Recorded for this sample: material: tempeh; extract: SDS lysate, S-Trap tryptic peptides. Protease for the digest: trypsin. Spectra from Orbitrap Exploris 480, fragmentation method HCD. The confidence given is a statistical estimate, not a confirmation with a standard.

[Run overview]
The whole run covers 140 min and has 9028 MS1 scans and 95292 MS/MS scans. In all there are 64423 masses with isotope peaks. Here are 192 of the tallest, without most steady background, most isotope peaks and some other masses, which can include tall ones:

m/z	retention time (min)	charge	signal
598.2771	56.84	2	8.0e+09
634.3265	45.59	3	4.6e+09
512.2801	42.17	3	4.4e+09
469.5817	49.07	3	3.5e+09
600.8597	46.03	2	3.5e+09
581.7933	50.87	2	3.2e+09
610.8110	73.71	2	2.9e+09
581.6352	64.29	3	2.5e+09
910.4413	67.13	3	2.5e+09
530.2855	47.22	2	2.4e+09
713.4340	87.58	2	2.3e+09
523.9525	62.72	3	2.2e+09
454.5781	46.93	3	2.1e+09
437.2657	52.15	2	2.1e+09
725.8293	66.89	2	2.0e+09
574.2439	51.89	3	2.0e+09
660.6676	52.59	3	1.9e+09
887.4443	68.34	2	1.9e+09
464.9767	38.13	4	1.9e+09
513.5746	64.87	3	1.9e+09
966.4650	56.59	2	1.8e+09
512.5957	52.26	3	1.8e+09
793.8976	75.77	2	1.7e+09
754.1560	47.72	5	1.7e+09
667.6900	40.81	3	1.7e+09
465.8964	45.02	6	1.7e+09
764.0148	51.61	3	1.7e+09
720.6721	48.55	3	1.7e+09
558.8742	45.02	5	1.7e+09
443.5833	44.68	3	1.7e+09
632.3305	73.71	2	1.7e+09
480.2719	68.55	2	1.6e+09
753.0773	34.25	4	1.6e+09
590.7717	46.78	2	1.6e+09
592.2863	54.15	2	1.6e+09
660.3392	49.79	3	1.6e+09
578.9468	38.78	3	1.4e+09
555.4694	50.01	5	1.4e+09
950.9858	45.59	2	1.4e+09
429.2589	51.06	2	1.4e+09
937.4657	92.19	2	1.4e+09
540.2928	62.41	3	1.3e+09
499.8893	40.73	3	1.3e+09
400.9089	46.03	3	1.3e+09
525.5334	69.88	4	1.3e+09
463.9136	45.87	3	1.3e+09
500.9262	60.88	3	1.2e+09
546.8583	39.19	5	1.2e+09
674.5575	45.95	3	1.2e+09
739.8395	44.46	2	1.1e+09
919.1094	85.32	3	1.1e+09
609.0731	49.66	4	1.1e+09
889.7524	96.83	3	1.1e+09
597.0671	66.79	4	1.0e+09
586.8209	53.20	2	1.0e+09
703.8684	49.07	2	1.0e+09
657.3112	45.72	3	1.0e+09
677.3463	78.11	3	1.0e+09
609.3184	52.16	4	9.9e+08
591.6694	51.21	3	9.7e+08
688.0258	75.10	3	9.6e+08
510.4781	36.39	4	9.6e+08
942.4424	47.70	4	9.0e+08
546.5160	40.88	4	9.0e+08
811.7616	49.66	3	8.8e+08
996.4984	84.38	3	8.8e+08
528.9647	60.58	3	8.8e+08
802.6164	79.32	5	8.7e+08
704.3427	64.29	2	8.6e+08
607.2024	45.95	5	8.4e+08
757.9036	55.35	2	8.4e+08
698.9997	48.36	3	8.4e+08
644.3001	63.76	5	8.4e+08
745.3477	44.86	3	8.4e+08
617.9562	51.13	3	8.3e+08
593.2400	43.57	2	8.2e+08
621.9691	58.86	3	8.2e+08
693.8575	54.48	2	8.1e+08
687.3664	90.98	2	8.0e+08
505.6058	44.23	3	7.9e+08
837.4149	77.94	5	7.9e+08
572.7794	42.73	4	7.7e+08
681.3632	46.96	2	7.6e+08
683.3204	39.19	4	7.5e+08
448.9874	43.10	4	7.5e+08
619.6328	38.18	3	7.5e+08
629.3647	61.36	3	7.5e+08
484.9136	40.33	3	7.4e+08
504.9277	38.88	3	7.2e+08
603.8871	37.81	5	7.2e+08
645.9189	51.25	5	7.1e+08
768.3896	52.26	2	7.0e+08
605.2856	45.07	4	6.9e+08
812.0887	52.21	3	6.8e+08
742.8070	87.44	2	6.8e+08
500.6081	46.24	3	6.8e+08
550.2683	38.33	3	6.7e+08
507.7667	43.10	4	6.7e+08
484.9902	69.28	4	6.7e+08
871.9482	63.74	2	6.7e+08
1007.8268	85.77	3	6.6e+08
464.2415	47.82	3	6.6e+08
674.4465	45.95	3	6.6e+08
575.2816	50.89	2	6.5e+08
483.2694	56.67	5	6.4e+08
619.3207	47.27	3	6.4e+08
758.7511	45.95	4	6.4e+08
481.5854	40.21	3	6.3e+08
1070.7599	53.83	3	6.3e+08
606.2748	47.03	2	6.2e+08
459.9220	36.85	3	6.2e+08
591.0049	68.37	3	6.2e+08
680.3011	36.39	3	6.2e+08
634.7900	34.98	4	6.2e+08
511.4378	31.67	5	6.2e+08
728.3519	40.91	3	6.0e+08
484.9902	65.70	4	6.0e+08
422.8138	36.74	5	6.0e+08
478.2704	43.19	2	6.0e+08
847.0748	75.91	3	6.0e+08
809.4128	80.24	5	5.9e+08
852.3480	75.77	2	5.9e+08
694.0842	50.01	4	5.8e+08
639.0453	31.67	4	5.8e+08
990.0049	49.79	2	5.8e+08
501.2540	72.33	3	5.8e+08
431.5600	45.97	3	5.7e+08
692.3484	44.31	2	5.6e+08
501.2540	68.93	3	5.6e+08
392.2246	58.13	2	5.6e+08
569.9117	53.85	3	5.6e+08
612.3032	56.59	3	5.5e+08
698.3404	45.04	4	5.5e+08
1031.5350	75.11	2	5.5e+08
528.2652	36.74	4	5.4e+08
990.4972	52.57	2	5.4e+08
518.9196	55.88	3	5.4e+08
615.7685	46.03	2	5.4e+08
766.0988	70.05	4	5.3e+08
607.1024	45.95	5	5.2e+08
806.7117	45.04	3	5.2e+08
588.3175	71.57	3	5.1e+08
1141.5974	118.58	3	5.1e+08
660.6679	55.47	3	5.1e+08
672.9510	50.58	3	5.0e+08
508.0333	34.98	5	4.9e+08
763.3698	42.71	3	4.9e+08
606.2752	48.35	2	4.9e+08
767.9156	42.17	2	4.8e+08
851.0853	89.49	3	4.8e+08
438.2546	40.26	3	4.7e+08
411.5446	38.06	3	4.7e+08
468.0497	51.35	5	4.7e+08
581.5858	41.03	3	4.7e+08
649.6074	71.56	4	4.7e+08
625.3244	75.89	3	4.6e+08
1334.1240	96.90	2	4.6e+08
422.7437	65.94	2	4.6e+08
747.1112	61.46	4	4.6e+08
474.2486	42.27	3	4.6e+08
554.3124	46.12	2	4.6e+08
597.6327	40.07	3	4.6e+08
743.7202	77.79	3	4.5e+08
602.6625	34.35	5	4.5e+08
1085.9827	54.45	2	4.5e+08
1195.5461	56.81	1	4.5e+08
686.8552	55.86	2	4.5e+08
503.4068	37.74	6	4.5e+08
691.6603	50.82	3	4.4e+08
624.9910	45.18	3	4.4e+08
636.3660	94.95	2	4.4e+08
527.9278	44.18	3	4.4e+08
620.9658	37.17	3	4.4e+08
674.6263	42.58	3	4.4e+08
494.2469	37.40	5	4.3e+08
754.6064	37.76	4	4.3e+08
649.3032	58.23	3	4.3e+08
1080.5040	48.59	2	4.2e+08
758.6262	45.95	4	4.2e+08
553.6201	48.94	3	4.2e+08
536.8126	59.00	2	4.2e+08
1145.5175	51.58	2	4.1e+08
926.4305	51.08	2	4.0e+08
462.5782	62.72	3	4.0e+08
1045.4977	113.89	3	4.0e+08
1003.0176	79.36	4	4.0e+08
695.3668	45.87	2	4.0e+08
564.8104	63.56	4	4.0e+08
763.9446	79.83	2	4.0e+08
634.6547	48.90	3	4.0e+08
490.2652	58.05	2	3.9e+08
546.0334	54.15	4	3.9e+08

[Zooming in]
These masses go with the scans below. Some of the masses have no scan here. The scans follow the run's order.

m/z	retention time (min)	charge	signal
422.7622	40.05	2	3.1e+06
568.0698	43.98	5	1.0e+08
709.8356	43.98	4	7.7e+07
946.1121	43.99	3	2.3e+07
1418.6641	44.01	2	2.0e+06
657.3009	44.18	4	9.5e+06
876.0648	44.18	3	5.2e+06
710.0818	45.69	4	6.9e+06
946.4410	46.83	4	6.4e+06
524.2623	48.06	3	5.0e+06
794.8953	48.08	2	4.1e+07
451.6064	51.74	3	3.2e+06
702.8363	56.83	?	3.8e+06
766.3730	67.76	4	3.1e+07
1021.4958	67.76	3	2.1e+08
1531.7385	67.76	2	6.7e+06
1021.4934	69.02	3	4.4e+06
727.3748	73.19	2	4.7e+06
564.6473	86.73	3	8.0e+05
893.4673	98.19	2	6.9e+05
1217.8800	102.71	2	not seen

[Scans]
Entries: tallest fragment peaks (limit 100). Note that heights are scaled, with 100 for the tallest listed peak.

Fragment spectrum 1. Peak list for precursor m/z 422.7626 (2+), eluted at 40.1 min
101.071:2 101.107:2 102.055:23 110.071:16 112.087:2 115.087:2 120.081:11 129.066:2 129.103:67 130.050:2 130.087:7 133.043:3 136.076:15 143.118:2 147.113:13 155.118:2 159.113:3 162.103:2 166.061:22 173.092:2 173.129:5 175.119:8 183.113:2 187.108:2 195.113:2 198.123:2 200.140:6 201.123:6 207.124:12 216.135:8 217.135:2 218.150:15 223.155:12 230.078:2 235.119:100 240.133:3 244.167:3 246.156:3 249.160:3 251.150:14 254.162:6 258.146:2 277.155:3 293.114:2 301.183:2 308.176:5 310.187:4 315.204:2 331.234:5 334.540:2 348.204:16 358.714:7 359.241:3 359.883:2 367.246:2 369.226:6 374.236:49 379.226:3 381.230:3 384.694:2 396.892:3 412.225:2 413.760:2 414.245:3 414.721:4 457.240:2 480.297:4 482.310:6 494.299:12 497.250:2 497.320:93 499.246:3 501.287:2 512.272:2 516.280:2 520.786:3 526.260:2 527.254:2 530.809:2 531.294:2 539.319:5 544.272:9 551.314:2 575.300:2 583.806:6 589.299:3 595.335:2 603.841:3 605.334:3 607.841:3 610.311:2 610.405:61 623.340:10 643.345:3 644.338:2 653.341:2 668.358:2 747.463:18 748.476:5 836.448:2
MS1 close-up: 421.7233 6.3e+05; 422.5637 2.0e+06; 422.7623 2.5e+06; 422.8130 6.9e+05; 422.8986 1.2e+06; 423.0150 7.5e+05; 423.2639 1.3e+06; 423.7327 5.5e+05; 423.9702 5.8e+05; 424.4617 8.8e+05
Suggested sequence: PHIPRPK, 0.95
Identified fragments: 147.113 y1 +K, 244.167 y2 +P, 497.320 y4 +PR, 610.405 y5 +I, 747.463 y6 +H, 374.236 y6²⁺, 235.119 b2 +PH, 348.204 b3 +I, 301.183 b5²⁺ +PR, 129.103 y1-H2O, 130.087 y1-NH3, 480.297 y4-NH3, 207.124 a2, 413.760 precursor-H2O²⁺, 414.245 precursor-NH3²⁺, 223.155 internal HI-CO, 251.150 internal HI, 254.162 internal PR, 367.246 internal IPR, 101.107 Imm-K, 110.071 Imm-H, 112.087 Imm-R-NH3

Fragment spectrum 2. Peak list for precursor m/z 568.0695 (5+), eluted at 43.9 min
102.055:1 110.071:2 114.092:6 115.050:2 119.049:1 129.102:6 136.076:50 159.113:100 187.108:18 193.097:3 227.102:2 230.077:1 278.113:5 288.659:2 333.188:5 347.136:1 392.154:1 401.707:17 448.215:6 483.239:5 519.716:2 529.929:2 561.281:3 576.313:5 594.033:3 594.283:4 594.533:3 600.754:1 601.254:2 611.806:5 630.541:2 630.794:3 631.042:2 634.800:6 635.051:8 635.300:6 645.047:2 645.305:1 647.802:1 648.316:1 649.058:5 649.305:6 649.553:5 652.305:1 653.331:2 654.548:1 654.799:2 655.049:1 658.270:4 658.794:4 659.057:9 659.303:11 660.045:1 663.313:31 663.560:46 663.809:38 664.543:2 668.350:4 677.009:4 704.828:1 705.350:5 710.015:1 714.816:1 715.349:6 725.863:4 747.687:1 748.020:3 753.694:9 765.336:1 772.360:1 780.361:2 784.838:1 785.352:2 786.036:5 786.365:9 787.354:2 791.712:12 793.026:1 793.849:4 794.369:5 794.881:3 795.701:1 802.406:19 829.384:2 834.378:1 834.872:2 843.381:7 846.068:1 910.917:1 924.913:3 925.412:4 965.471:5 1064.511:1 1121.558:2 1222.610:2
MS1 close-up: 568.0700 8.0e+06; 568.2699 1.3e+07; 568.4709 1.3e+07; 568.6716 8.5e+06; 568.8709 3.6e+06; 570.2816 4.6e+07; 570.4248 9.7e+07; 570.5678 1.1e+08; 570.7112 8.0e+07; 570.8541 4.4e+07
Suggested sequence: SVGGYNDDANKQHDITGVYPEKDTGR, 0.99
Identified fragments: 333.188 y3 +TGR, 448.215 y4 +D, 576.313 y5 +K, 288.659 y5²⁺, 705.350 y6 +E, 802.406 y7 +P, 401.707 y7²⁺, 965.471 y8 +Y, 483.239 y8²⁺, 1121.558 y10 +GV, 561.281 y10²⁺, 1222.610 y11 +T, 611.806 y11²⁺, 668.350 y12²⁺ +I, 725.863 y13²⁺ +D, 529.929 y14³⁺ +H, 653.331 y17³⁺ +NKQ, 677.009 y18³⁺ +A, 715.349 y19³⁺ +D, 753.694 y20³⁺ +D, 791.712 y21³⁺ +N, 846.068 y22³⁺ +Y, 187.108 b2 +SV, 159.113 a2, 115.050 internal GG, 227.102 internal PE, 230.077 internal ND, 278.113 internal YN, 392.154 internal GGYN, 102.055 Imm-E, 110.071 Imm-H, 136.076 Imm-Y

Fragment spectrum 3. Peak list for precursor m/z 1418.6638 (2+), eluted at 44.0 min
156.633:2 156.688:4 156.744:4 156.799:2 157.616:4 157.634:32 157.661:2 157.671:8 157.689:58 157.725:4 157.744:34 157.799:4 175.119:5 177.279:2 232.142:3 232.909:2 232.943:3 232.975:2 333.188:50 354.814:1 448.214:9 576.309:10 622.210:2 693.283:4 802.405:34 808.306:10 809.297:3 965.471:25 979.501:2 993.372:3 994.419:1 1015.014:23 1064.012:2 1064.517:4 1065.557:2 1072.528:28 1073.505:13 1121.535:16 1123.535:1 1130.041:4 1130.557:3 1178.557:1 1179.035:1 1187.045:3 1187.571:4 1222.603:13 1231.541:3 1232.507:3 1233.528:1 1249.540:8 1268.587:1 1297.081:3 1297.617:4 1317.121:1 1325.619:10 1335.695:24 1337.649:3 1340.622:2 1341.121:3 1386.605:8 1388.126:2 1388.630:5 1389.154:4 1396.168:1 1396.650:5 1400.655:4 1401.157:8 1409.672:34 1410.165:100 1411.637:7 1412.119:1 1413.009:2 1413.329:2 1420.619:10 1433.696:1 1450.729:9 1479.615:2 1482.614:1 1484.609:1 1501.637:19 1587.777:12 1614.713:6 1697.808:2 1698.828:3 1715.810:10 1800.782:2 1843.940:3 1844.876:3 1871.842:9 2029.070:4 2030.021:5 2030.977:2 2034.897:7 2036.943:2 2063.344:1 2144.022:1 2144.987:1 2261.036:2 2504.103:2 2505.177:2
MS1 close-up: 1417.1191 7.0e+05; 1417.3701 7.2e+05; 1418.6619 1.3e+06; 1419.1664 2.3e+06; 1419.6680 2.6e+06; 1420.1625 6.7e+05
The same neutral mass as scan 2, in a different charge state and at about the same time. The peaks in common include scan 2's y3, y4, y5, y7, y8 and y11.
Suggested sequence: SVGGYNDDANKQHDITGVYPEKDTGR, 0.99
Identified fragments: 175.119 y1 +R, 232.142 y2 +G, 333.188 y3 +T, 448.214 y4 +D, 576.309 y5 +K, 802.405 y7 +PE, 965.471 y8 +Y, 1064.517 y9 +V, 1222.603 y11 +TG, 1335.695 y12 +I, 1450.729 y13 +D, 1587.777 y14 +H, 1715.810 y15 +Q, 1843.940 y16 +K, 979.501 y17²⁺ +N, 1015.014 y18²⁺ +A, 2144.022 y19 +D, 1072.528 y19²⁺, 1130.041 y20²⁺ +D, 1187.045 y21²⁺ +N, 1268.587 y22²⁺ +Y, 1297.081 y23²⁺ +G, 1325.619 y24²⁺ +G, 693.283 b7, 808.306 b8 +D, 993.372 b10 +AN, 1249.540 b12 +KQ, 1386.605 b13 +H, 1501.637 b14 +D, 1614.713 b15 +I, 1871.842 b18 +TGV, 2034.897 b19 +Y, 2261.036 b21 +PE, 2504.103 b23 +KD, 1433.696 y13-NH3, 1697.808 y15-H2O, 1698.828 y15-NH3, 1064.012 y19-NH3²⁺, 1121.535 y20-NH3²⁺, 1178.557 y21-NH3²⁺, 1317.121 y24-NH3²⁺, 1231.541 b12-H2O, 1232.507 b12-NH3, 1484.609 b14-NH3, 1409.672 precursor-H2O²⁺, 1410.165 precursor-NH3²⁺

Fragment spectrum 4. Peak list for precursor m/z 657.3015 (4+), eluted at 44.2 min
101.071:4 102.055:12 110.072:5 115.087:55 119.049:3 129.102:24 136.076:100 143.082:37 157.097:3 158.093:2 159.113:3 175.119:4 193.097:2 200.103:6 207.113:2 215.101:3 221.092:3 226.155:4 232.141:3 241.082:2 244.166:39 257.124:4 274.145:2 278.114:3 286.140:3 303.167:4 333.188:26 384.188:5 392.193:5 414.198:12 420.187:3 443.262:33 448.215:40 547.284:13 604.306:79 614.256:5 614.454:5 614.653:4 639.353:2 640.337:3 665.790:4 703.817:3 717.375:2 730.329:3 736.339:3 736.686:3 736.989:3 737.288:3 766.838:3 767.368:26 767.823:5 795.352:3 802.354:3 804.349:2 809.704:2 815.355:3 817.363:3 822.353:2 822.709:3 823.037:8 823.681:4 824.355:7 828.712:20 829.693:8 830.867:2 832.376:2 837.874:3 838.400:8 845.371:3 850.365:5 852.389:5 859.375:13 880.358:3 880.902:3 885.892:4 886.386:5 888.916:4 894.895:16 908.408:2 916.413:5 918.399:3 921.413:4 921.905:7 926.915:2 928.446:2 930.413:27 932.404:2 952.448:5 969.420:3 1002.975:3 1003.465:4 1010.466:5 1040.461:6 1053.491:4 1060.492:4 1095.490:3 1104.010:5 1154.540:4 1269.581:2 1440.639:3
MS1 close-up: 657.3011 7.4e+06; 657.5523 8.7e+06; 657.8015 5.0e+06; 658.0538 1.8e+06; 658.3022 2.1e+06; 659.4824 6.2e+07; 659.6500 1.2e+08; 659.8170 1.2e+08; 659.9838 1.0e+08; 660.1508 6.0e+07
Suggested sequence: AAGGYSDDINKQHDTTNAYGVDTGR, 0.99
Identified fragments: 175.119 y1 +R, 232.141 y2 +G, 333.188 y3 +T, 448.215 y4 +D, 547.284 y5 +V, 274.145 y5²⁺, 604.306 y6 +G, 767.368 y7 +Y, 384.188 y7²⁺, 838.400 y8 +A, 952.448 y9 +N, 1053.491 y10 +T, 1154.540 y11 +T, 1269.581 y12 +D, 703.817 y13²⁺ +H, 888.916 y16²⁺ +NKQ, 1002.975 y18²⁺ +DI, 1060.492 y19²⁺ +D, 1104.010 y20²⁺ +S, 736.339 y20³⁺, 809.704 y22³⁺ +GY, 828.712 y23³⁺ +G, 852.389 y24³⁺ +A, 143.082 b2 +AA, 200.103 b3 +G, 257.124 b4 +G, 420.187 b5 +Y, 850.365 b9, 837.874 b16²⁺, 894.895 b17²⁺ +N, 930.413 b18²⁺ +A, 1040.461 b20²⁺ +YG, 158.093 y1-NH3, 1095.490 y20-NH3²⁺, 885.892 b17-H2O²⁺, 886.386 b17-NH3²⁺, 921.413 b18-H2O²⁺, 921.905 b18-NH3²⁺, 115.087 a2, 392.193 a5, 129.102 internal GV-CO, 157.097 internal GV, 193.097 internal GY-CO, 215.101 internal VD, 221.092 internal GY, 278.114 internal GGY, 101.071 Imm-Q, 110.072 Imm-H, 136.076 Imm-Y

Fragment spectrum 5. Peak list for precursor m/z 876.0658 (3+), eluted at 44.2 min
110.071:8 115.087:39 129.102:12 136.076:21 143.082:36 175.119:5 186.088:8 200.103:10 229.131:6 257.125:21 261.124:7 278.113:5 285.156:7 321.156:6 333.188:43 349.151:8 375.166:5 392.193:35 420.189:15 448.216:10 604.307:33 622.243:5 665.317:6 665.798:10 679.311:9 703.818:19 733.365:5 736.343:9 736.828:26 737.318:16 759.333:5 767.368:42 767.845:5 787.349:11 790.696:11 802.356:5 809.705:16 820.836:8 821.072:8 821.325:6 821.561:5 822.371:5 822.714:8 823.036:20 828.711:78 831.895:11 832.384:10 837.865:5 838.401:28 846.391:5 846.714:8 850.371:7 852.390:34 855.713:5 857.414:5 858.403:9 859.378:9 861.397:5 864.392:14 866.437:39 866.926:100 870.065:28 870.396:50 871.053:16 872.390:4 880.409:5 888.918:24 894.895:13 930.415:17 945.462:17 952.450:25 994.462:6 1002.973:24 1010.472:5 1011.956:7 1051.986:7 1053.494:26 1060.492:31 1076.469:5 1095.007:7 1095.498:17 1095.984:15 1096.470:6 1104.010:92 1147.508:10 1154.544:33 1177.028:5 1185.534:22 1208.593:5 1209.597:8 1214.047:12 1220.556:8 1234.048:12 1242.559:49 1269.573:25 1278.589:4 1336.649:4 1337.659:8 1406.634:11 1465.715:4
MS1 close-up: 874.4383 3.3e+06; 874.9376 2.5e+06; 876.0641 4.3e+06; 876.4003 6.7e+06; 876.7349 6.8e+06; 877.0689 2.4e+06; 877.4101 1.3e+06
The same neutral mass as scan 4, in a different charge state and at about the same time. The peaks in common include scan 4's y13²⁺, y16²⁺, y18²⁺, y19²⁺, y20²⁺, y22³⁺, y23³⁺ and y24³⁺.
Suggested sequence: AAGGYSDDINKQHDTTNAYGVDTGR, 0.99
Identified fragments: 175.119 y1 +R, 333.188 y3 +TG, 448.216 y4 +D, 604.307 y6 +GV, 767.368 y7 +Y, 838.401 y8 +A, 952.450 y9 +N, 1053.494 y10 +T, 1154.544 y11 +T, 1269.573 y12 +D, 1406.634 y13 +H, 703.818 y13²⁺, 767.845 y14²⁺ +Q, 831.895 y15²⁺ +K, 888.918 y16²⁺ +N, 945.462 y17²⁺ +I, 1002.973 y18²⁺ +D, 1060.492 y19²⁺ +D, 1104.010 y20²⁺ +S, 1185.534 y21²⁺ +Y, 1214.047 y22²⁺ +G, 809.705 y22³⁺, 1242.559 y23²⁺ +G, 828.711 y23³⁺, 852.390 y24³⁺ +A, 143.082 b2 +AA, 200.103 b3 +G, 257.125 b4 +G, 420.189 b5 +Y, 622.243 b7 +SD, 1220.556 b12, 679.311 b13²⁺ +H, 736.828 b14²⁺ +D, 787.349 b15²⁺ +T, 837.865 b16²⁺ +T, 894.895 b17²⁺ +N, 930.415 b18²⁺ +A, 1147.508 b22²⁺, 759.333 y14-NH3²⁺, 880.409 y16-NH3²⁺, 994.462 y18-NH3²⁺, 1095.007 y20-H2O²⁺, 1095.498 y20-NH3²⁺, 1177.028 y21-NH3²⁺, 1234.048 y23-NH3²⁺, 115.087 a2, 229.131 a4, 392.193 a5, 870.065 precursor-H2O³⁺, 870.396 precursor-NH3³⁺, 186.088 internal NA, 278.113 internal GGY, 349.151 internal NAY, 110.071 Imm-H, 136.076 Imm-Y

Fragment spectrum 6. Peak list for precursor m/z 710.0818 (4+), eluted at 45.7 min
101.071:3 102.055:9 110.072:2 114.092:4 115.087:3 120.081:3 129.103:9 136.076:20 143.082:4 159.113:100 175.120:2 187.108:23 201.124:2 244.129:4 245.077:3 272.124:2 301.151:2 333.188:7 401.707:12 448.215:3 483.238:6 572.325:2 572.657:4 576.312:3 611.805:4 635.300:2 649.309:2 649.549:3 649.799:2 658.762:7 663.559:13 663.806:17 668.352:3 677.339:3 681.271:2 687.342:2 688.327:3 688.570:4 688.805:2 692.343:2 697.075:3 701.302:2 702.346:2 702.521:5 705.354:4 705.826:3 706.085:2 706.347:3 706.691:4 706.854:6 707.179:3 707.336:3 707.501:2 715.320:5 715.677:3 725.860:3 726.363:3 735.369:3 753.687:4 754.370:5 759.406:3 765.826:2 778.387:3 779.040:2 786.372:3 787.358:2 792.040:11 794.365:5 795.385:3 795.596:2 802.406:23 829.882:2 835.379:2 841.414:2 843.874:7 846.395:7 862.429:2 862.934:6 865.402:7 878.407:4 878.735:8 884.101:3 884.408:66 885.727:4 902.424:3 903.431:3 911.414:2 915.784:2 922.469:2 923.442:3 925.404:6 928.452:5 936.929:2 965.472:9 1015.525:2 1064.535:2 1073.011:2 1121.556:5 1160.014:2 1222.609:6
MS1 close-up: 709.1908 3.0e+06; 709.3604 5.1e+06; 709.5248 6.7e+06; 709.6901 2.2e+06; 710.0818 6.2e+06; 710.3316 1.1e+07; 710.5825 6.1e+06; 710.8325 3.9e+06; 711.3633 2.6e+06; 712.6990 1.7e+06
Compared with scan 3, this peptide measures about 0.99 Da heavier. The peaks in common include scan 3's y1, y3, y4, y5, y7, y8, y9 and y11. Shifted by that mass, divided by the ion's charge: scan 3's y19²⁺ to 1073.011.
Suggested sequence: SVGGYNDDAN(deam)KQHDITGVYPEKDTGR, 0.70 / SVGGYN(deam)DDANKQHDITGVYPEKDTGR, 0.15
Too few site-determining ions to place the modification firmly.
Identified fragments (top candidate): 175.120 y1 +R, 333.188 y3 +TG, 448.215 y4 +D, 576.312 y5 +K, 705.354 y6 +E, 802.406 y7 +P, 401.707 y7²⁺, 965.472 y8 +Y, 483.238 y8²⁺, 1064.535 y9 +V, 1121.556 y10 +G, 1222.609 y11 +T, 611.805 y11²⁺, 668.352 y12²⁺ +I, 725.860 y13²⁺ +D, 922.469 y16²⁺ +KQH, 677.339 y18³⁺ +AN(deam), 1073.011 y19²⁺ +D, 715.677 y19³⁺, 792.040 y21³⁺ +ND, 846.395 y22³⁺ +Y, 865.402 y23³⁺ +G, 884.408 y24³⁺ +G, 663.559 y24⁴⁺, 187.108 b2 +SV, 244.129 b3 +G, 301.151 b4 +G, 936.929 b18²⁺, 687.342 y6-H2O, 688.327 y6-NH3, 159.113 a2, 705.826 precursor-NH3⁴⁺, 101.071 Imm-Q, 102.055 Imm-E, 110.072 Imm-H, 136.076 Imm-Y, 663.806 y24⁴⁺+i, 726.363 y13²⁺+i

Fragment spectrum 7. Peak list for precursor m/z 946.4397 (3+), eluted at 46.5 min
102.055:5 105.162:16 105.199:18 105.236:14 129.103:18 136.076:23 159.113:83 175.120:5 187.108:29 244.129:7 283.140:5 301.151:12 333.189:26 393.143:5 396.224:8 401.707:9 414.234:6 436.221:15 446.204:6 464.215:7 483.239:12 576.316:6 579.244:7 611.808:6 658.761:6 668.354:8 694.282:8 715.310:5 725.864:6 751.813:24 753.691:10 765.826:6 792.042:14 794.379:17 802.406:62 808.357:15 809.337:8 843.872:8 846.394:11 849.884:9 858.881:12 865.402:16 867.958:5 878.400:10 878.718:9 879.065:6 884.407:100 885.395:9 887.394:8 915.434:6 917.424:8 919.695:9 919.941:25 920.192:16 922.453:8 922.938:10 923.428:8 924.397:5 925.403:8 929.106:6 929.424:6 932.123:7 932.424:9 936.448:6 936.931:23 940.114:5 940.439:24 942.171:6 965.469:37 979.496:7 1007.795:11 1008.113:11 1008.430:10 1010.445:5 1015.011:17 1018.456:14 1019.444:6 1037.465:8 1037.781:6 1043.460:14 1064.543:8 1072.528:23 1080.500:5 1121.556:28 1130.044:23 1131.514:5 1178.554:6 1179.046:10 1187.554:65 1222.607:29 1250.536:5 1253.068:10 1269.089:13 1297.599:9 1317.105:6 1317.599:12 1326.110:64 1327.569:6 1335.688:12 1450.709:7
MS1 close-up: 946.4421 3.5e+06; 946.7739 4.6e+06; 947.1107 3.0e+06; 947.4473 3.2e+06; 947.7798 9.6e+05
Relative to scan 3, this peptide measures about 0.98 Da heavier. Recurring here: that scan's y8, y11, y12, y13, y17²⁺, y18²⁺, y19²⁺ and y20²⁺. Shifted by that mass, divided by the ion's charge: scan 3's b12 to 1250.536, y21²⁺ to 1187.554, y22²⁺ to 1269.089, y23²⁺ to 1297.599, y24²⁺ to 1326.110.
Suggested sequence: SVGGYN(deam)DDANKQHDITGVYPEKDTGR, 0.99
Identified fragments: 175.120 y1 +R, 333.189 y3 +TG, 576.316 y5 +KD, 802.406 y7 +PE, 401.707 y7²⁺, 965.469 y8 +Y, 483.239 y8²⁺, 1064.543 y9 +V, 1121.556 y10 +G, 1222.607 y11 +T, 611.808 y11²⁺, 1335.688 y12 +I, 668.354 y12²⁺, 1450.709 y13 +D, 725.864 y13²⁺, 979.496 y17²⁺, 1015.011 y18²⁺ +A, 1072.528 y19²⁺ +D, 1130.044 y20²⁺ +D, 1187.554 y21²⁺ +N(deam), 1269.089 y22²⁺ +Y, 1297.599 y23²⁺ +G, 865.402 y23³⁺, 1326.110 y24²⁺ +G, 884.407 y24³⁺, 917.424 y25³⁺ +V, 187.108 b2 +SV, 244.129 b3 +G, 301.151 b4 +G, 464.215 b5 +Y, 579.244 b6 +N(deam), 1250.536 b12, 751.813 b14²⁺ +HD, 808.357 b15²⁺ +I, 858.881 b16²⁺ +T, 887.394 b17²⁺ +G, 936.931 b18²⁺ +V, 1018.456 b19²⁺ +Y, 1131.514 b21²⁺ +PE, 1253.068 b23²⁺ +KD, 1178.554 y21-H2O²⁺, 1179.046 y21-NH3²⁺, 1317.105 y24-H2O²⁺, 1317.599 y24-NH3²⁺, 283.140 b4-H2O, 446.204 b5-H2O, 849.884 b16-H2O²⁺, 159.113 a2, 436.221 a5, 940.439 precursor-H2O³⁺, 393.143 internal GGYN(deam), 102.055 Imm-E, 136.076 Imm-Y

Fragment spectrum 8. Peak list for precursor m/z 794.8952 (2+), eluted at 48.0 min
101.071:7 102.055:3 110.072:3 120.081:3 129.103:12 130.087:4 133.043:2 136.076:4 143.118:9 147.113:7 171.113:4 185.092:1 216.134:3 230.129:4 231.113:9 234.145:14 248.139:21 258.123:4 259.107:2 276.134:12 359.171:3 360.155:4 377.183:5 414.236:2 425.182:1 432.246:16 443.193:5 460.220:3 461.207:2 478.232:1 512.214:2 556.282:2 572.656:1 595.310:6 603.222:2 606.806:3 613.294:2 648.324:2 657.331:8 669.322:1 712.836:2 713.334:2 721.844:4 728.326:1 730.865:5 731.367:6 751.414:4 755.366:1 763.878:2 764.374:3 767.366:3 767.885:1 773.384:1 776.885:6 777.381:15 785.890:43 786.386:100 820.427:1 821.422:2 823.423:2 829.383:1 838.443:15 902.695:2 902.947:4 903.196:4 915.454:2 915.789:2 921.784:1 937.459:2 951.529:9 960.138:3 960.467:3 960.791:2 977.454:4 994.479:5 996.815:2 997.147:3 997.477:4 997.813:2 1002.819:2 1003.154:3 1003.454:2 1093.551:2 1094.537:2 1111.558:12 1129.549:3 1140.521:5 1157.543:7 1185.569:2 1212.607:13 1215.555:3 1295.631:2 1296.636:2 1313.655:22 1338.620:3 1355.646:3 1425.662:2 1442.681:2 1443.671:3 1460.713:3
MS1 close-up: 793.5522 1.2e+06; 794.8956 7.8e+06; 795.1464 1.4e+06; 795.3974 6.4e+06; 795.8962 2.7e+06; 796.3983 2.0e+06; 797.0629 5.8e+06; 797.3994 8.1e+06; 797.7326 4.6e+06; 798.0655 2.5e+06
Suggested sequence: QFTTC(cam)LSRYPTSK, 0.99
Identified fragments: 147.113 y1 +K, 234.145 y2 +S, 432.246 y4 +PT, 595.310 y5 +Y, 751.414 y6 +R, 838.443 y7 +S, 951.529 y8 +L, 1111.558 y9 +C(cam), 556.282 y9²⁺, 1212.607 y10 +T, 606.806 y10²⁺, 1313.655 y11 +T, 657.331 y11²⁺, 1460.713 y12 +F, 730.865 y12²⁺, 276.134 b2 +QF, 377.183 b3 +T, 478.232 b4 +T, 994.479 b8, 1157.543 b9 +Y, 1355.646 b11 +PT, 1442.681 b12 +S, 721.844 b12²⁺, 129.103 y1-H2O, 130.087 y1-NH3, 216.134 y2-H2O, 414.236 y4-H2O, 820.427 y7-H2O, 821.422 y7-NH3, 1093.551 y9-H2O, 1094.537 y9-NH3, 1296.636 y11-NH3, 648.324 y11-H2O²⁺, 258.123 b2-H2O, 259.107 b2-NH3, 359.171 b3-H2O, 360.155 b3-NH3, 460.220 b4-H2O, 461.207 b4-NH3, 977.454 b8-NH3, 1140.521 b9-NH3, 1338.620 b11-NH3, 669.322 b11-H2O²⁺, 712.836 b12-H2O²⁺, 713.334 b12-NH3²⁺, 101.071 a1, 248.139 a2, 1129.549 a9, 785.890 precursor-H2O²⁺, 786.386 precursor-NH3²⁺, 120.081 Imm-F, 133.043 Imm-C(cam), 136.076 Imm-Y, 731.367 y12²⁺+i

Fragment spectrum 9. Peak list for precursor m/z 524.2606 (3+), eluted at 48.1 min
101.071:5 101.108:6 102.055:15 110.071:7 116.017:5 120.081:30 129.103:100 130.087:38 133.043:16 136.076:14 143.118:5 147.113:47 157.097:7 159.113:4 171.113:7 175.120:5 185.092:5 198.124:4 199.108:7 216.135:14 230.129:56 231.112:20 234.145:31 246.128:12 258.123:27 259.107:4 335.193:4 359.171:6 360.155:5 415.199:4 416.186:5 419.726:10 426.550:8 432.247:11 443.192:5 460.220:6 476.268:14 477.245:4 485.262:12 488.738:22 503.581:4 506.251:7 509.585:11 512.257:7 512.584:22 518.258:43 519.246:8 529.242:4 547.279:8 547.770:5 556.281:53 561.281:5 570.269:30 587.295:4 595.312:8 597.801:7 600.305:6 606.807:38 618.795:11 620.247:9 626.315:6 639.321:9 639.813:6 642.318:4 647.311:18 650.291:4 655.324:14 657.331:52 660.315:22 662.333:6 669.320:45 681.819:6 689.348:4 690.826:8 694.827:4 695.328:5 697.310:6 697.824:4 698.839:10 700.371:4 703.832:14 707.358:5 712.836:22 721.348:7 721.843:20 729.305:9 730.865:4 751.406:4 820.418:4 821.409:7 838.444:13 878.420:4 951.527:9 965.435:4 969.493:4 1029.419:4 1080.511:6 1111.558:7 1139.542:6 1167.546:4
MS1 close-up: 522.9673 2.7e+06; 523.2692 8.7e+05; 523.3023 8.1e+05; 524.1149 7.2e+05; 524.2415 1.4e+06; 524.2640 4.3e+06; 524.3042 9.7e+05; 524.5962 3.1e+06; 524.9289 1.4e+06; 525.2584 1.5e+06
Suggested sequence: not identified

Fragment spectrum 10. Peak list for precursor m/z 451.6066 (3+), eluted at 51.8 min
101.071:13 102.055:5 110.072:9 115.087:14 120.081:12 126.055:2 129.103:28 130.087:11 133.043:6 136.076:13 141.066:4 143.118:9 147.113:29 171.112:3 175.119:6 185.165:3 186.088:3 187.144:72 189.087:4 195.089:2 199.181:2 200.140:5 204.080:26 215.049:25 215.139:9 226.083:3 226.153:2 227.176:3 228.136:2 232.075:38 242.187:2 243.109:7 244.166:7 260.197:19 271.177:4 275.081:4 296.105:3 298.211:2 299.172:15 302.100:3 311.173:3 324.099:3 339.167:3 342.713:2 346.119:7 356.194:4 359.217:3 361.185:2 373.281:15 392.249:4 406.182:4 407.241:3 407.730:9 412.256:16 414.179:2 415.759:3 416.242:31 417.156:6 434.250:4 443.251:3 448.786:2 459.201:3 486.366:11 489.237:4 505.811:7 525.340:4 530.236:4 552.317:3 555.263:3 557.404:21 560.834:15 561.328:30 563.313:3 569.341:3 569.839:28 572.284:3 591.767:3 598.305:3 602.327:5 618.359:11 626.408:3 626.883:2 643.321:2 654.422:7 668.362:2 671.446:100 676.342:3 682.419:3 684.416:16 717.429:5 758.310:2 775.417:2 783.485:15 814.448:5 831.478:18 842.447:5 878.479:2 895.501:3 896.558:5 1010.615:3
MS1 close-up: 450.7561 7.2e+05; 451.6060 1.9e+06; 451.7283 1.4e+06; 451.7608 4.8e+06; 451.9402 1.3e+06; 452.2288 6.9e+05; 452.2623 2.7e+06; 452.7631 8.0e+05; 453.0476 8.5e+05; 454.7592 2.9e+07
Suggested sequence: TIQNIVGNRLPK, 0.99
Identified fragments: 147.113 y1 +K, 244.166 y2 +P, 684.416 y6, 342.713 y6²⁺, 783.485 y7 +V, 392.249 y7²⁺, 896.558 y8 +I, 448.786 y8²⁺, 1010.615 y9 +N, 505.811 y9²⁺, 569.839 y10²⁺ +Q, 215.139 b2 +TI, 129.103 y1-H2O, 130.087 y1-NH3, 226.153 y2-H2O, 561.328 y10-NH3²⁺, 552.317 b5-H2O, 187.144 a2, 356.194 internal IQN, 101.071 Imm-Q

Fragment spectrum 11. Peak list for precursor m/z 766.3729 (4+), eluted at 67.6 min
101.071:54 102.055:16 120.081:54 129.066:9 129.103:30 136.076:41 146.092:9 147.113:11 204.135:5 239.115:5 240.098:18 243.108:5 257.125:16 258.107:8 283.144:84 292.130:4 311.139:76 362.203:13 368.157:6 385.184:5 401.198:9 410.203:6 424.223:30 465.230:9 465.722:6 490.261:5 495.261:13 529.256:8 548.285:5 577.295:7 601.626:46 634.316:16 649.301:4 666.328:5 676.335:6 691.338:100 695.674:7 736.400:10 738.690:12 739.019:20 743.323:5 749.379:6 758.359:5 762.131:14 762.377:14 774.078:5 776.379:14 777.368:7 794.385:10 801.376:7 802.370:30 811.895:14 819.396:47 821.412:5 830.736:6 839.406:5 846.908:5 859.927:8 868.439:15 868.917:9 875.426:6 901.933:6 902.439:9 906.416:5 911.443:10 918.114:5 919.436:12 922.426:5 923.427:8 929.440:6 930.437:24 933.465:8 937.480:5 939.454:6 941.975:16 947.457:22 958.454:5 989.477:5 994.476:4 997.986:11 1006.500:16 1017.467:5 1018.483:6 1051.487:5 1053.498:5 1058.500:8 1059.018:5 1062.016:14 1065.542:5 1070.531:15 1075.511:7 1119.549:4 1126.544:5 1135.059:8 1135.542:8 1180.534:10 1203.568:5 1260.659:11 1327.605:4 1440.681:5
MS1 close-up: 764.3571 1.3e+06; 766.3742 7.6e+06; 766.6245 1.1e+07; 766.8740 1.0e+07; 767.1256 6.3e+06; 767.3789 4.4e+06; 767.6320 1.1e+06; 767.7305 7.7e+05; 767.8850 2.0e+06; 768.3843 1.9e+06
Suggested sequence: FYLAGNQEQEFLKYQQQQQGGSQSQK, 0.99
Identified fragments: 147.113 y1 +K, 362.203 y3 +SQ, 490.261 y4 +Q, 577.295 y5 +S, 634.316 y6 +G, 691.338 y7 +G, 819.396 y8 +Q, 410.203 y8²⁺, 947.457 y9 +Q, 1075.511 y10 +Q, 1203.568 y11 +Q, 811.895 y14²⁺ +KYQ, 868.439 y15²⁺ +L, 941.975 y16²⁺ +F, 1006.500 y17²⁺ +E, 1070.531 y18²⁺ +Q, 1135.059 y19²⁺ +E, 918.114 y24³⁺, 311.139 b2 +FY, 424.223 b3 +L, 495.261 b4 +A, 666.328 b6 +GN, 794.385 b7 +Q, 923.427 b8 +E, 1051.487 b9 +Q, 1180.534 b10 +E, 1327.605 b11 +F, 1440.681 b12 +L, 994.476 b16²⁺, 129.103 y1-H2O, 802.370 y8-NH3, 401.198 y8-H2O²⁺, 929.440 y9-H2O, 465.230 y9-H2O²⁺, 465.722 y9-NH3²⁺, 529.256 y10-H2O²⁺, 859.927 y15-NH3²⁺, 933.465 y16-NH3²⁺, 997.986 y17-NH3²⁺, 1062.016 y18-NH3²⁺, 1126.544 y19-NH3²⁺, 649.301 b6-NH3, 776.379 b7-H2O, 283.144 a2, 129.066 internal AG, 240.098 internal QE-H2O, 243.108 internal NQ, 257.125 internal QQ, 258.107 internal QE, 292.130 internal YQ, 385.184 internal QQQ, 548.285 internal KYQQ, 101.071 Imm-Q, 102.055 Imm-E, 120.081 Imm-F, 136.076 Imm-Y

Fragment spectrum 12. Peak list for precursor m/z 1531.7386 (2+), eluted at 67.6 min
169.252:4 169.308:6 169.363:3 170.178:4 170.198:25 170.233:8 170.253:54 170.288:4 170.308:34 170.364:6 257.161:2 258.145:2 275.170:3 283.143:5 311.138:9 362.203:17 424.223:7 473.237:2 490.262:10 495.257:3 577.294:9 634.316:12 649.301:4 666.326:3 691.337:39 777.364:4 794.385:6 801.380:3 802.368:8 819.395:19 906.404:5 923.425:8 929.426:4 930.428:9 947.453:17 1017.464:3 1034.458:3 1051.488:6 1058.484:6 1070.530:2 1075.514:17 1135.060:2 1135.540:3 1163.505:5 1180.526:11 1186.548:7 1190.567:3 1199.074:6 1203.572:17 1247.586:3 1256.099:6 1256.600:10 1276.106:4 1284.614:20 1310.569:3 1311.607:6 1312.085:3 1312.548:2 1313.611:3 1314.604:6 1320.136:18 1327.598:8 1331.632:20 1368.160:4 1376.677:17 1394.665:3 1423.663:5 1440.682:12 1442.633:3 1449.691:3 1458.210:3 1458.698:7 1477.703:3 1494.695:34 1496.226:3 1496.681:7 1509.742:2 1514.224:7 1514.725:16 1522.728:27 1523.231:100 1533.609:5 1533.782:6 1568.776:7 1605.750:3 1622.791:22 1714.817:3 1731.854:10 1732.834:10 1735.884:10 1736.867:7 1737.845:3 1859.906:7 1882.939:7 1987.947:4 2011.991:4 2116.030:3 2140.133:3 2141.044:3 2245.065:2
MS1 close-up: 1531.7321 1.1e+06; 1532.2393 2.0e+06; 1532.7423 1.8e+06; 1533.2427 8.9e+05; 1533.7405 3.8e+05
Same neutral mass as scan 11, in a different charge state and at about the same time. The peaks in common include that scan's y6, y7, y8, y9, y10, y11, y18²⁺ and y19²⁺.
Suggested sequence: FYLAGNQEQEFLKYQQQQQGGSQSQK, 0.99
Identified fragments: 275.170 y2 +QK, 362.203 y3 +S, 490.262 y4 +Q, 577.294 y5 +S, 634.316 y6 +G, 691.337 y7 +G, 819.395 y8 +Q, 947.453 y9 +Q, 1075.514 y10 +Q, 1203.572 y11 +Q, 1331.632 y12 +Q, 1494.695 y13 +Y, 1622.791 y14 +K, 1735.884 y15 +L, 1882.939 y16 +F, 2011.991 y17 +E, 1070.530 y18²⁺ +Q, 1135.060 y19²⁺ +E, 1199.074 y20²⁺ +Q, 1256.099 y21²⁺ +N, 1284.614 y22²⁺ +G, 1320.136 y23²⁺ +A, 1376.677 y24²⁺ +L, 1458.210 y25²⁺ +Y, 311.138 b2 +FY, 424.223 b3 +L, 495.257 b4 +A, 666.326 b6 +GN, 794.385 b7 +Q, 923.425 b8 +E, 1051.488 b9 +Q, 1180.526 b10 +E, 1327.598 b11 +F, 1440.682 b12 +L, 1568.776 b13 +K, 1731.854 b14 +Y, 1859.906 b15 +Q, 1987.947 b16 +Q, 2116.030 b17 +Q, 1394.665 b24²⁺, 1458.698 b25²⁺ +Q, 257.161 y2-H2O, 258.145 y2-NH3, 473.237 y4-NH3, 801.380 y8-H2O, 802.368 y8-NH3, 930.428 y9-NH3, 1058.484 y10-NH3, 1313.611 y12-H2O, 1314.604 y12-NH3, 1605.750 y14-NH3, 1190.567 y20-NH3²⁺, 1247.586 y21-NH3²⁺, 1276.106 y22-NH3²⁺, 1311.607 y23-NH3²⁺, 1368.160 y24-NH3²⁺, 649.301 b6-NH3, 777.364 b7-NH3, 906.404 b8-NH3, 1034.458 b9-NH3, 1163.505 b10-NH3, 1310.569 b11-NH3, 1423.663 b12-NH3, 1714.817 b14-NH3, 1449.691 b25-H2O²⁺, 283.143 a2, 1522.728 precursor-H2O²⁺, 1523.231 precursor-NH3²⁺, 1256.600 y21²⁺+i

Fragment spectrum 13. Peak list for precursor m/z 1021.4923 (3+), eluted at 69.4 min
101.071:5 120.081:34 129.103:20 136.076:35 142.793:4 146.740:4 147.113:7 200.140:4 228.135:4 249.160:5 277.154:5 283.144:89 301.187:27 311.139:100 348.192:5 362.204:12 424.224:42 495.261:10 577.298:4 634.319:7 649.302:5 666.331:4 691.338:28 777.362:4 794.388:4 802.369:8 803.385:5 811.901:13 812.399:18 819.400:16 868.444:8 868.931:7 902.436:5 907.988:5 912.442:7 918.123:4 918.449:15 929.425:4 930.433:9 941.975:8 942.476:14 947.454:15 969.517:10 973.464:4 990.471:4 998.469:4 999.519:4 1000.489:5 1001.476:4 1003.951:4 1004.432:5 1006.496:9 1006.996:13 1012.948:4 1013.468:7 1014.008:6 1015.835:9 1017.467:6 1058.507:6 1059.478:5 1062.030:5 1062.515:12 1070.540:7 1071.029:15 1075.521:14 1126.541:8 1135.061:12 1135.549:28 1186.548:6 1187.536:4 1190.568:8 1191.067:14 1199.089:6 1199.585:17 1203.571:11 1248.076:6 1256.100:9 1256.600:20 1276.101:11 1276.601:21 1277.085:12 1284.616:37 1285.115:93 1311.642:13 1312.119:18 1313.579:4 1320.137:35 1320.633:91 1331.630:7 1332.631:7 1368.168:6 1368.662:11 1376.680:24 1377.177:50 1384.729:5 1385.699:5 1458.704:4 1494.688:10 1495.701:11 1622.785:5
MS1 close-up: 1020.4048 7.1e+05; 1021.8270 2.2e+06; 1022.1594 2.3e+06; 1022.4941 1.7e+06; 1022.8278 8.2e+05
Same neutral mass as scan 11, at another charge, but 2 min later. The peaks in common include scan 11's y11, y14²⁺, y15²⁺, y16²⁺, y17²⁺, y18²⁺, y19²⁺ and y24³⁺.
Suggested sequence: FYLAGNQEQEFLKYQQQQQGGSQSQK, 0.99
Identified fragments: 147.113 y1 +K, 362.204 y3 +SQ, 577.298 y5 +SQ, 634.319 y6 +G, 691.338 y7 +G, 819.400 y8 +Q, 947.454 y9 +Q, 1075.521 y10 +Q, 1203.571 y11 +Q, 1331.630 y12 +Q, 1494.688 y13 +Y, 1622.785 y14 +K, 811.901 y14²⁺, 868.444 y15²⁺ +L, 941.975 y16²⁺ +F, 1006.496 y17²⁺ +E, 1070.540 y18²⁺ +Q, 1135.061 y19²⁺ +E, 1199.089 y20²⁺ +Q, 1256.100 y21²⁺ +N, 1284.616 y22²⁺ +G, 1320.137 y23²⁺ +A, 1376.680 y24²⁺ +L, 918.123 y24³⁺, 311.139 b2 +FY, 424.224 b3 +L, 495.261 b4 +A, 666.331 b6 +GN, 794.388 b7 +Q, 1058.507 b17²⁺, 1186.548 b19²⁺ +QQ, 1458.704 b25²⁺, 129.103 y1-H2O, 802.369 y8-NH3, 930.433 y9-NH3, 803.385 y14-NH3²⁺, 1062.030 y18-NH3²⁺, 1126.541 y19-NH3²⁺, 1190.568 y20-NH3²⁺, 1276.101 y22-NH3²⁺, 1368.168 y24-NH3²⁺, 649.302 b6-NH3, 777.362 b7-NH3, 283.144 a2, 1015.835 precursor-NH3³⁺, 249.160 internal YL-CO, 277.154 internal YL, 348.192 internal YLA, 101.071 Imm-Q, 120.081 Imm-F, 136.076 Imm-Y, 812.399 y14²⁺+i, 942.476 y16²⁺+i, 1006.996 y17²⁺+i, 1191.067 y20-NH3²⁺+i, 1199.585 y20²⁺+i, 1256.600 y21²⁺+i, 1276.601 y22-NH3²⁺+i, 1285.115 y22²⁺+i, 1320.633 y23²⁺+i, 1332.631 y12+i, 1368.662 y24-NH3²⁺+i, 1377.177 y24²⁺+i, 1495.701 y13+i

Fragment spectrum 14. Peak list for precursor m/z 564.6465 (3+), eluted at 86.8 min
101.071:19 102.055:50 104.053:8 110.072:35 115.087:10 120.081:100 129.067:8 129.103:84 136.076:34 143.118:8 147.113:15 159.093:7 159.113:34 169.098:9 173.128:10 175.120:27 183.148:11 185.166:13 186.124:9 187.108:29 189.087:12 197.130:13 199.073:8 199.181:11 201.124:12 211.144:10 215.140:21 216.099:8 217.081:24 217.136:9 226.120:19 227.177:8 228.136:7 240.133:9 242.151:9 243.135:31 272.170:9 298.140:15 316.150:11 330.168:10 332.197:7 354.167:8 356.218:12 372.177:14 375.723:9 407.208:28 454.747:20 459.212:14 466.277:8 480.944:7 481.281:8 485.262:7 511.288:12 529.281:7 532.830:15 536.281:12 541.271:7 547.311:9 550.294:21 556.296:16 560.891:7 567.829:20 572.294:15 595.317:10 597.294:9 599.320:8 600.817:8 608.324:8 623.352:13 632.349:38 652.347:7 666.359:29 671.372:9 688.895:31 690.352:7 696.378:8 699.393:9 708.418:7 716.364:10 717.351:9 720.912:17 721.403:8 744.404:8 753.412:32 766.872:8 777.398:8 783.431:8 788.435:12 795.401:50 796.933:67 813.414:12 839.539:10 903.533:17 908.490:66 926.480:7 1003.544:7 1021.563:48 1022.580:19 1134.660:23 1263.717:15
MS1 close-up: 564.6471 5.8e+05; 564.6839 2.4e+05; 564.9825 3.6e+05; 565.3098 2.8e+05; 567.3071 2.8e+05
Suggested sequence: VSELELLLEAEKYR, 0.99
Identified fragments: 175.120 y1 +R, 466.277 y3 +KY, 595.317 y4 +E, 666.359 y5 +A, 795.401 y6 +E, 908.490 y7 +L, 454.747 y7²⁺, 1021.563 y8 +L, 511.288 y8²⁺, 1134.660 y9 +L, 567.829 y9²⁺, 1263.717 y10 +E, 632.349 y10²⁺, 688.895 y11²⁺ +L, 753.412 y12²⁺ +E, 796.933 y13²⁺ +S, 187.108 b2 +VS, 316.150 b3 +E, 671.372 b6 +LEL, 777.398 y6-H2O, 1003.544 y8-H2O, 623.352 y10-H2O²⁺, 744.404 y12-H2O²⁺, 169.098 b2-H2O, 298.140 b3-H2O, 159.113 a2, 330.168 internal SEL, 354.167 internal ELE-H2O, 356.218 internal LEL, 372.177 internal ELE, 459.212 internal SELE, 485.262 internal ELEL, 102.055 Imm-E, 136.076 Imm-Y

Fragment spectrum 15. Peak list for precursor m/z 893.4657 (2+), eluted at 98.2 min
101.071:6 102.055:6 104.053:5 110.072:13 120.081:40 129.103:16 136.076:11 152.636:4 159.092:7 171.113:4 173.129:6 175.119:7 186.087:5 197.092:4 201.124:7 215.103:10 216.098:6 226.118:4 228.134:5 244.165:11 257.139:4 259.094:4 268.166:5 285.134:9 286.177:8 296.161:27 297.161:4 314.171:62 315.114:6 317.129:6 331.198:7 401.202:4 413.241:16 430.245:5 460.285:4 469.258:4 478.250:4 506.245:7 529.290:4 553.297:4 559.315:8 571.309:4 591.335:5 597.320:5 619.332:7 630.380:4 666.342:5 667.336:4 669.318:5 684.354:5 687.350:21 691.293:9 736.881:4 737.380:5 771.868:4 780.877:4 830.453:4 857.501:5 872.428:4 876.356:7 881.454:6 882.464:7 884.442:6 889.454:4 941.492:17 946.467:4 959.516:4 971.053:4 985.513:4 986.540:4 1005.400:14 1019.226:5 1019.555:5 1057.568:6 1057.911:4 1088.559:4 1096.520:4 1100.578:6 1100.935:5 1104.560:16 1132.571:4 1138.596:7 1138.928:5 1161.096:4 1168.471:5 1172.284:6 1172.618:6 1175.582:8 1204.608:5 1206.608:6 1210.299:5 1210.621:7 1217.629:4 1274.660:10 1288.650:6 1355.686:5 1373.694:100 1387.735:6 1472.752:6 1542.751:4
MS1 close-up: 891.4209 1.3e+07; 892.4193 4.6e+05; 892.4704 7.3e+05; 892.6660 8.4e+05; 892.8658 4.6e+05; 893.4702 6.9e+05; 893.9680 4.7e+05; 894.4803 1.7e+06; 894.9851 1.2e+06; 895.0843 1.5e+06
Suggested sequence: (ac)-ATVVPTSEEDAALSVVR, 0.99
Identified fragments: 175.119 y1 +R, 460.285 y4 +SVV, 959.516 y9, 1088.559 y10 +E, 1175.582 y11 +S, 1373.694 y13 +PT, 687.350 y13²⁺, 1472.752 y14 +V, 736.881 y14²⁺, 215.103 b2 +(ac)-AT, 314.171 b3 +V, 413.241 b4 +V, 1355.686 y13-H2O, 197.092 b2-H2O, 296.161 b3-H2O, 286.177 a3, 102.055 Imm-E, 737.380 y14²⁺+i

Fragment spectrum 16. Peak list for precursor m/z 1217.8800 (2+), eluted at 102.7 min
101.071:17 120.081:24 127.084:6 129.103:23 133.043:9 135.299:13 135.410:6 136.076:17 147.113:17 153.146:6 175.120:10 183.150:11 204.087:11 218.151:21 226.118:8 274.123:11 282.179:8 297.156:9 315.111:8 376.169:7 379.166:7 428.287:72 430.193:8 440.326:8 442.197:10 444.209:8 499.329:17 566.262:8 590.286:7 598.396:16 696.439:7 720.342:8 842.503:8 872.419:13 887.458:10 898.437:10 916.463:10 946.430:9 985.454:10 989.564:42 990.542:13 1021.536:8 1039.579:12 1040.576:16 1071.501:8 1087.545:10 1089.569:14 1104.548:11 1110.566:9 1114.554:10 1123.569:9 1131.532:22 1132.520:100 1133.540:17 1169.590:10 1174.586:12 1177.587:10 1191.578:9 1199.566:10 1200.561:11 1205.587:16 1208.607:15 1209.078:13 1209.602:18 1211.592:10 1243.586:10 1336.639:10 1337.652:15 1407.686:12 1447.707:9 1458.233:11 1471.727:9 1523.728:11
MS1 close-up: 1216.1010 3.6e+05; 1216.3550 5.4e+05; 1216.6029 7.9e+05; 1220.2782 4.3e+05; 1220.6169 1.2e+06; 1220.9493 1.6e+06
Suggested sequence: unknown

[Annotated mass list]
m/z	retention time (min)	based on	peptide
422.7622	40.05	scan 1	PHIPRPK
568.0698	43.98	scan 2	SVGGYNDDANKQHDITGVYPEKDTGR
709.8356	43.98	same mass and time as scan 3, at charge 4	SVGGYNDDANKQHDITGVYPEKDTGR
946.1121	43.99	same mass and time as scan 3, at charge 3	SVGGYNDDANKQHDITGVYPEKDTGR
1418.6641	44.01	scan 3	SVGGYNDDANKQHDITGVYPEKDTGR
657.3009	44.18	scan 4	AAGGYSDDINKQHDTTNAYGVDTGR
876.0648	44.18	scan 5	AAGGYSDDINKQHDTTNAYGVDTGR
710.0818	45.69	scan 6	SVGGYNDDAN(deam)KQHDITGVYPEKDTGR (site uncertain)
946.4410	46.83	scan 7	SVGGYN(deam)DDANKQHDITGVYPEKDTGR
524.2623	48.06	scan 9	unknown
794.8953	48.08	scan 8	QFTTC(cam)LSRYPTSK
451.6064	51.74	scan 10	TIQNIVGNRLPK
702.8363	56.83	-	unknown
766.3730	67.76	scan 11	FYLAGNQEQEFLKYQQQQQGGSQSQK
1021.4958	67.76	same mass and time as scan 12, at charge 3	FYLAGNQEQEFLKYQQQQQGGSQSQK
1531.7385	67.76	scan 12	FYLAGNQEQEFLKYQQQQQGGSQSQK
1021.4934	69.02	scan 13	FYLAGNQEQEFLKYQQQQQGGSQSQK
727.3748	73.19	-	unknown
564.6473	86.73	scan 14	VSELELLLEAEKYR
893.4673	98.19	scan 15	(ac)-ATVVPTSEEDAALSVVR
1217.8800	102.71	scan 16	unknown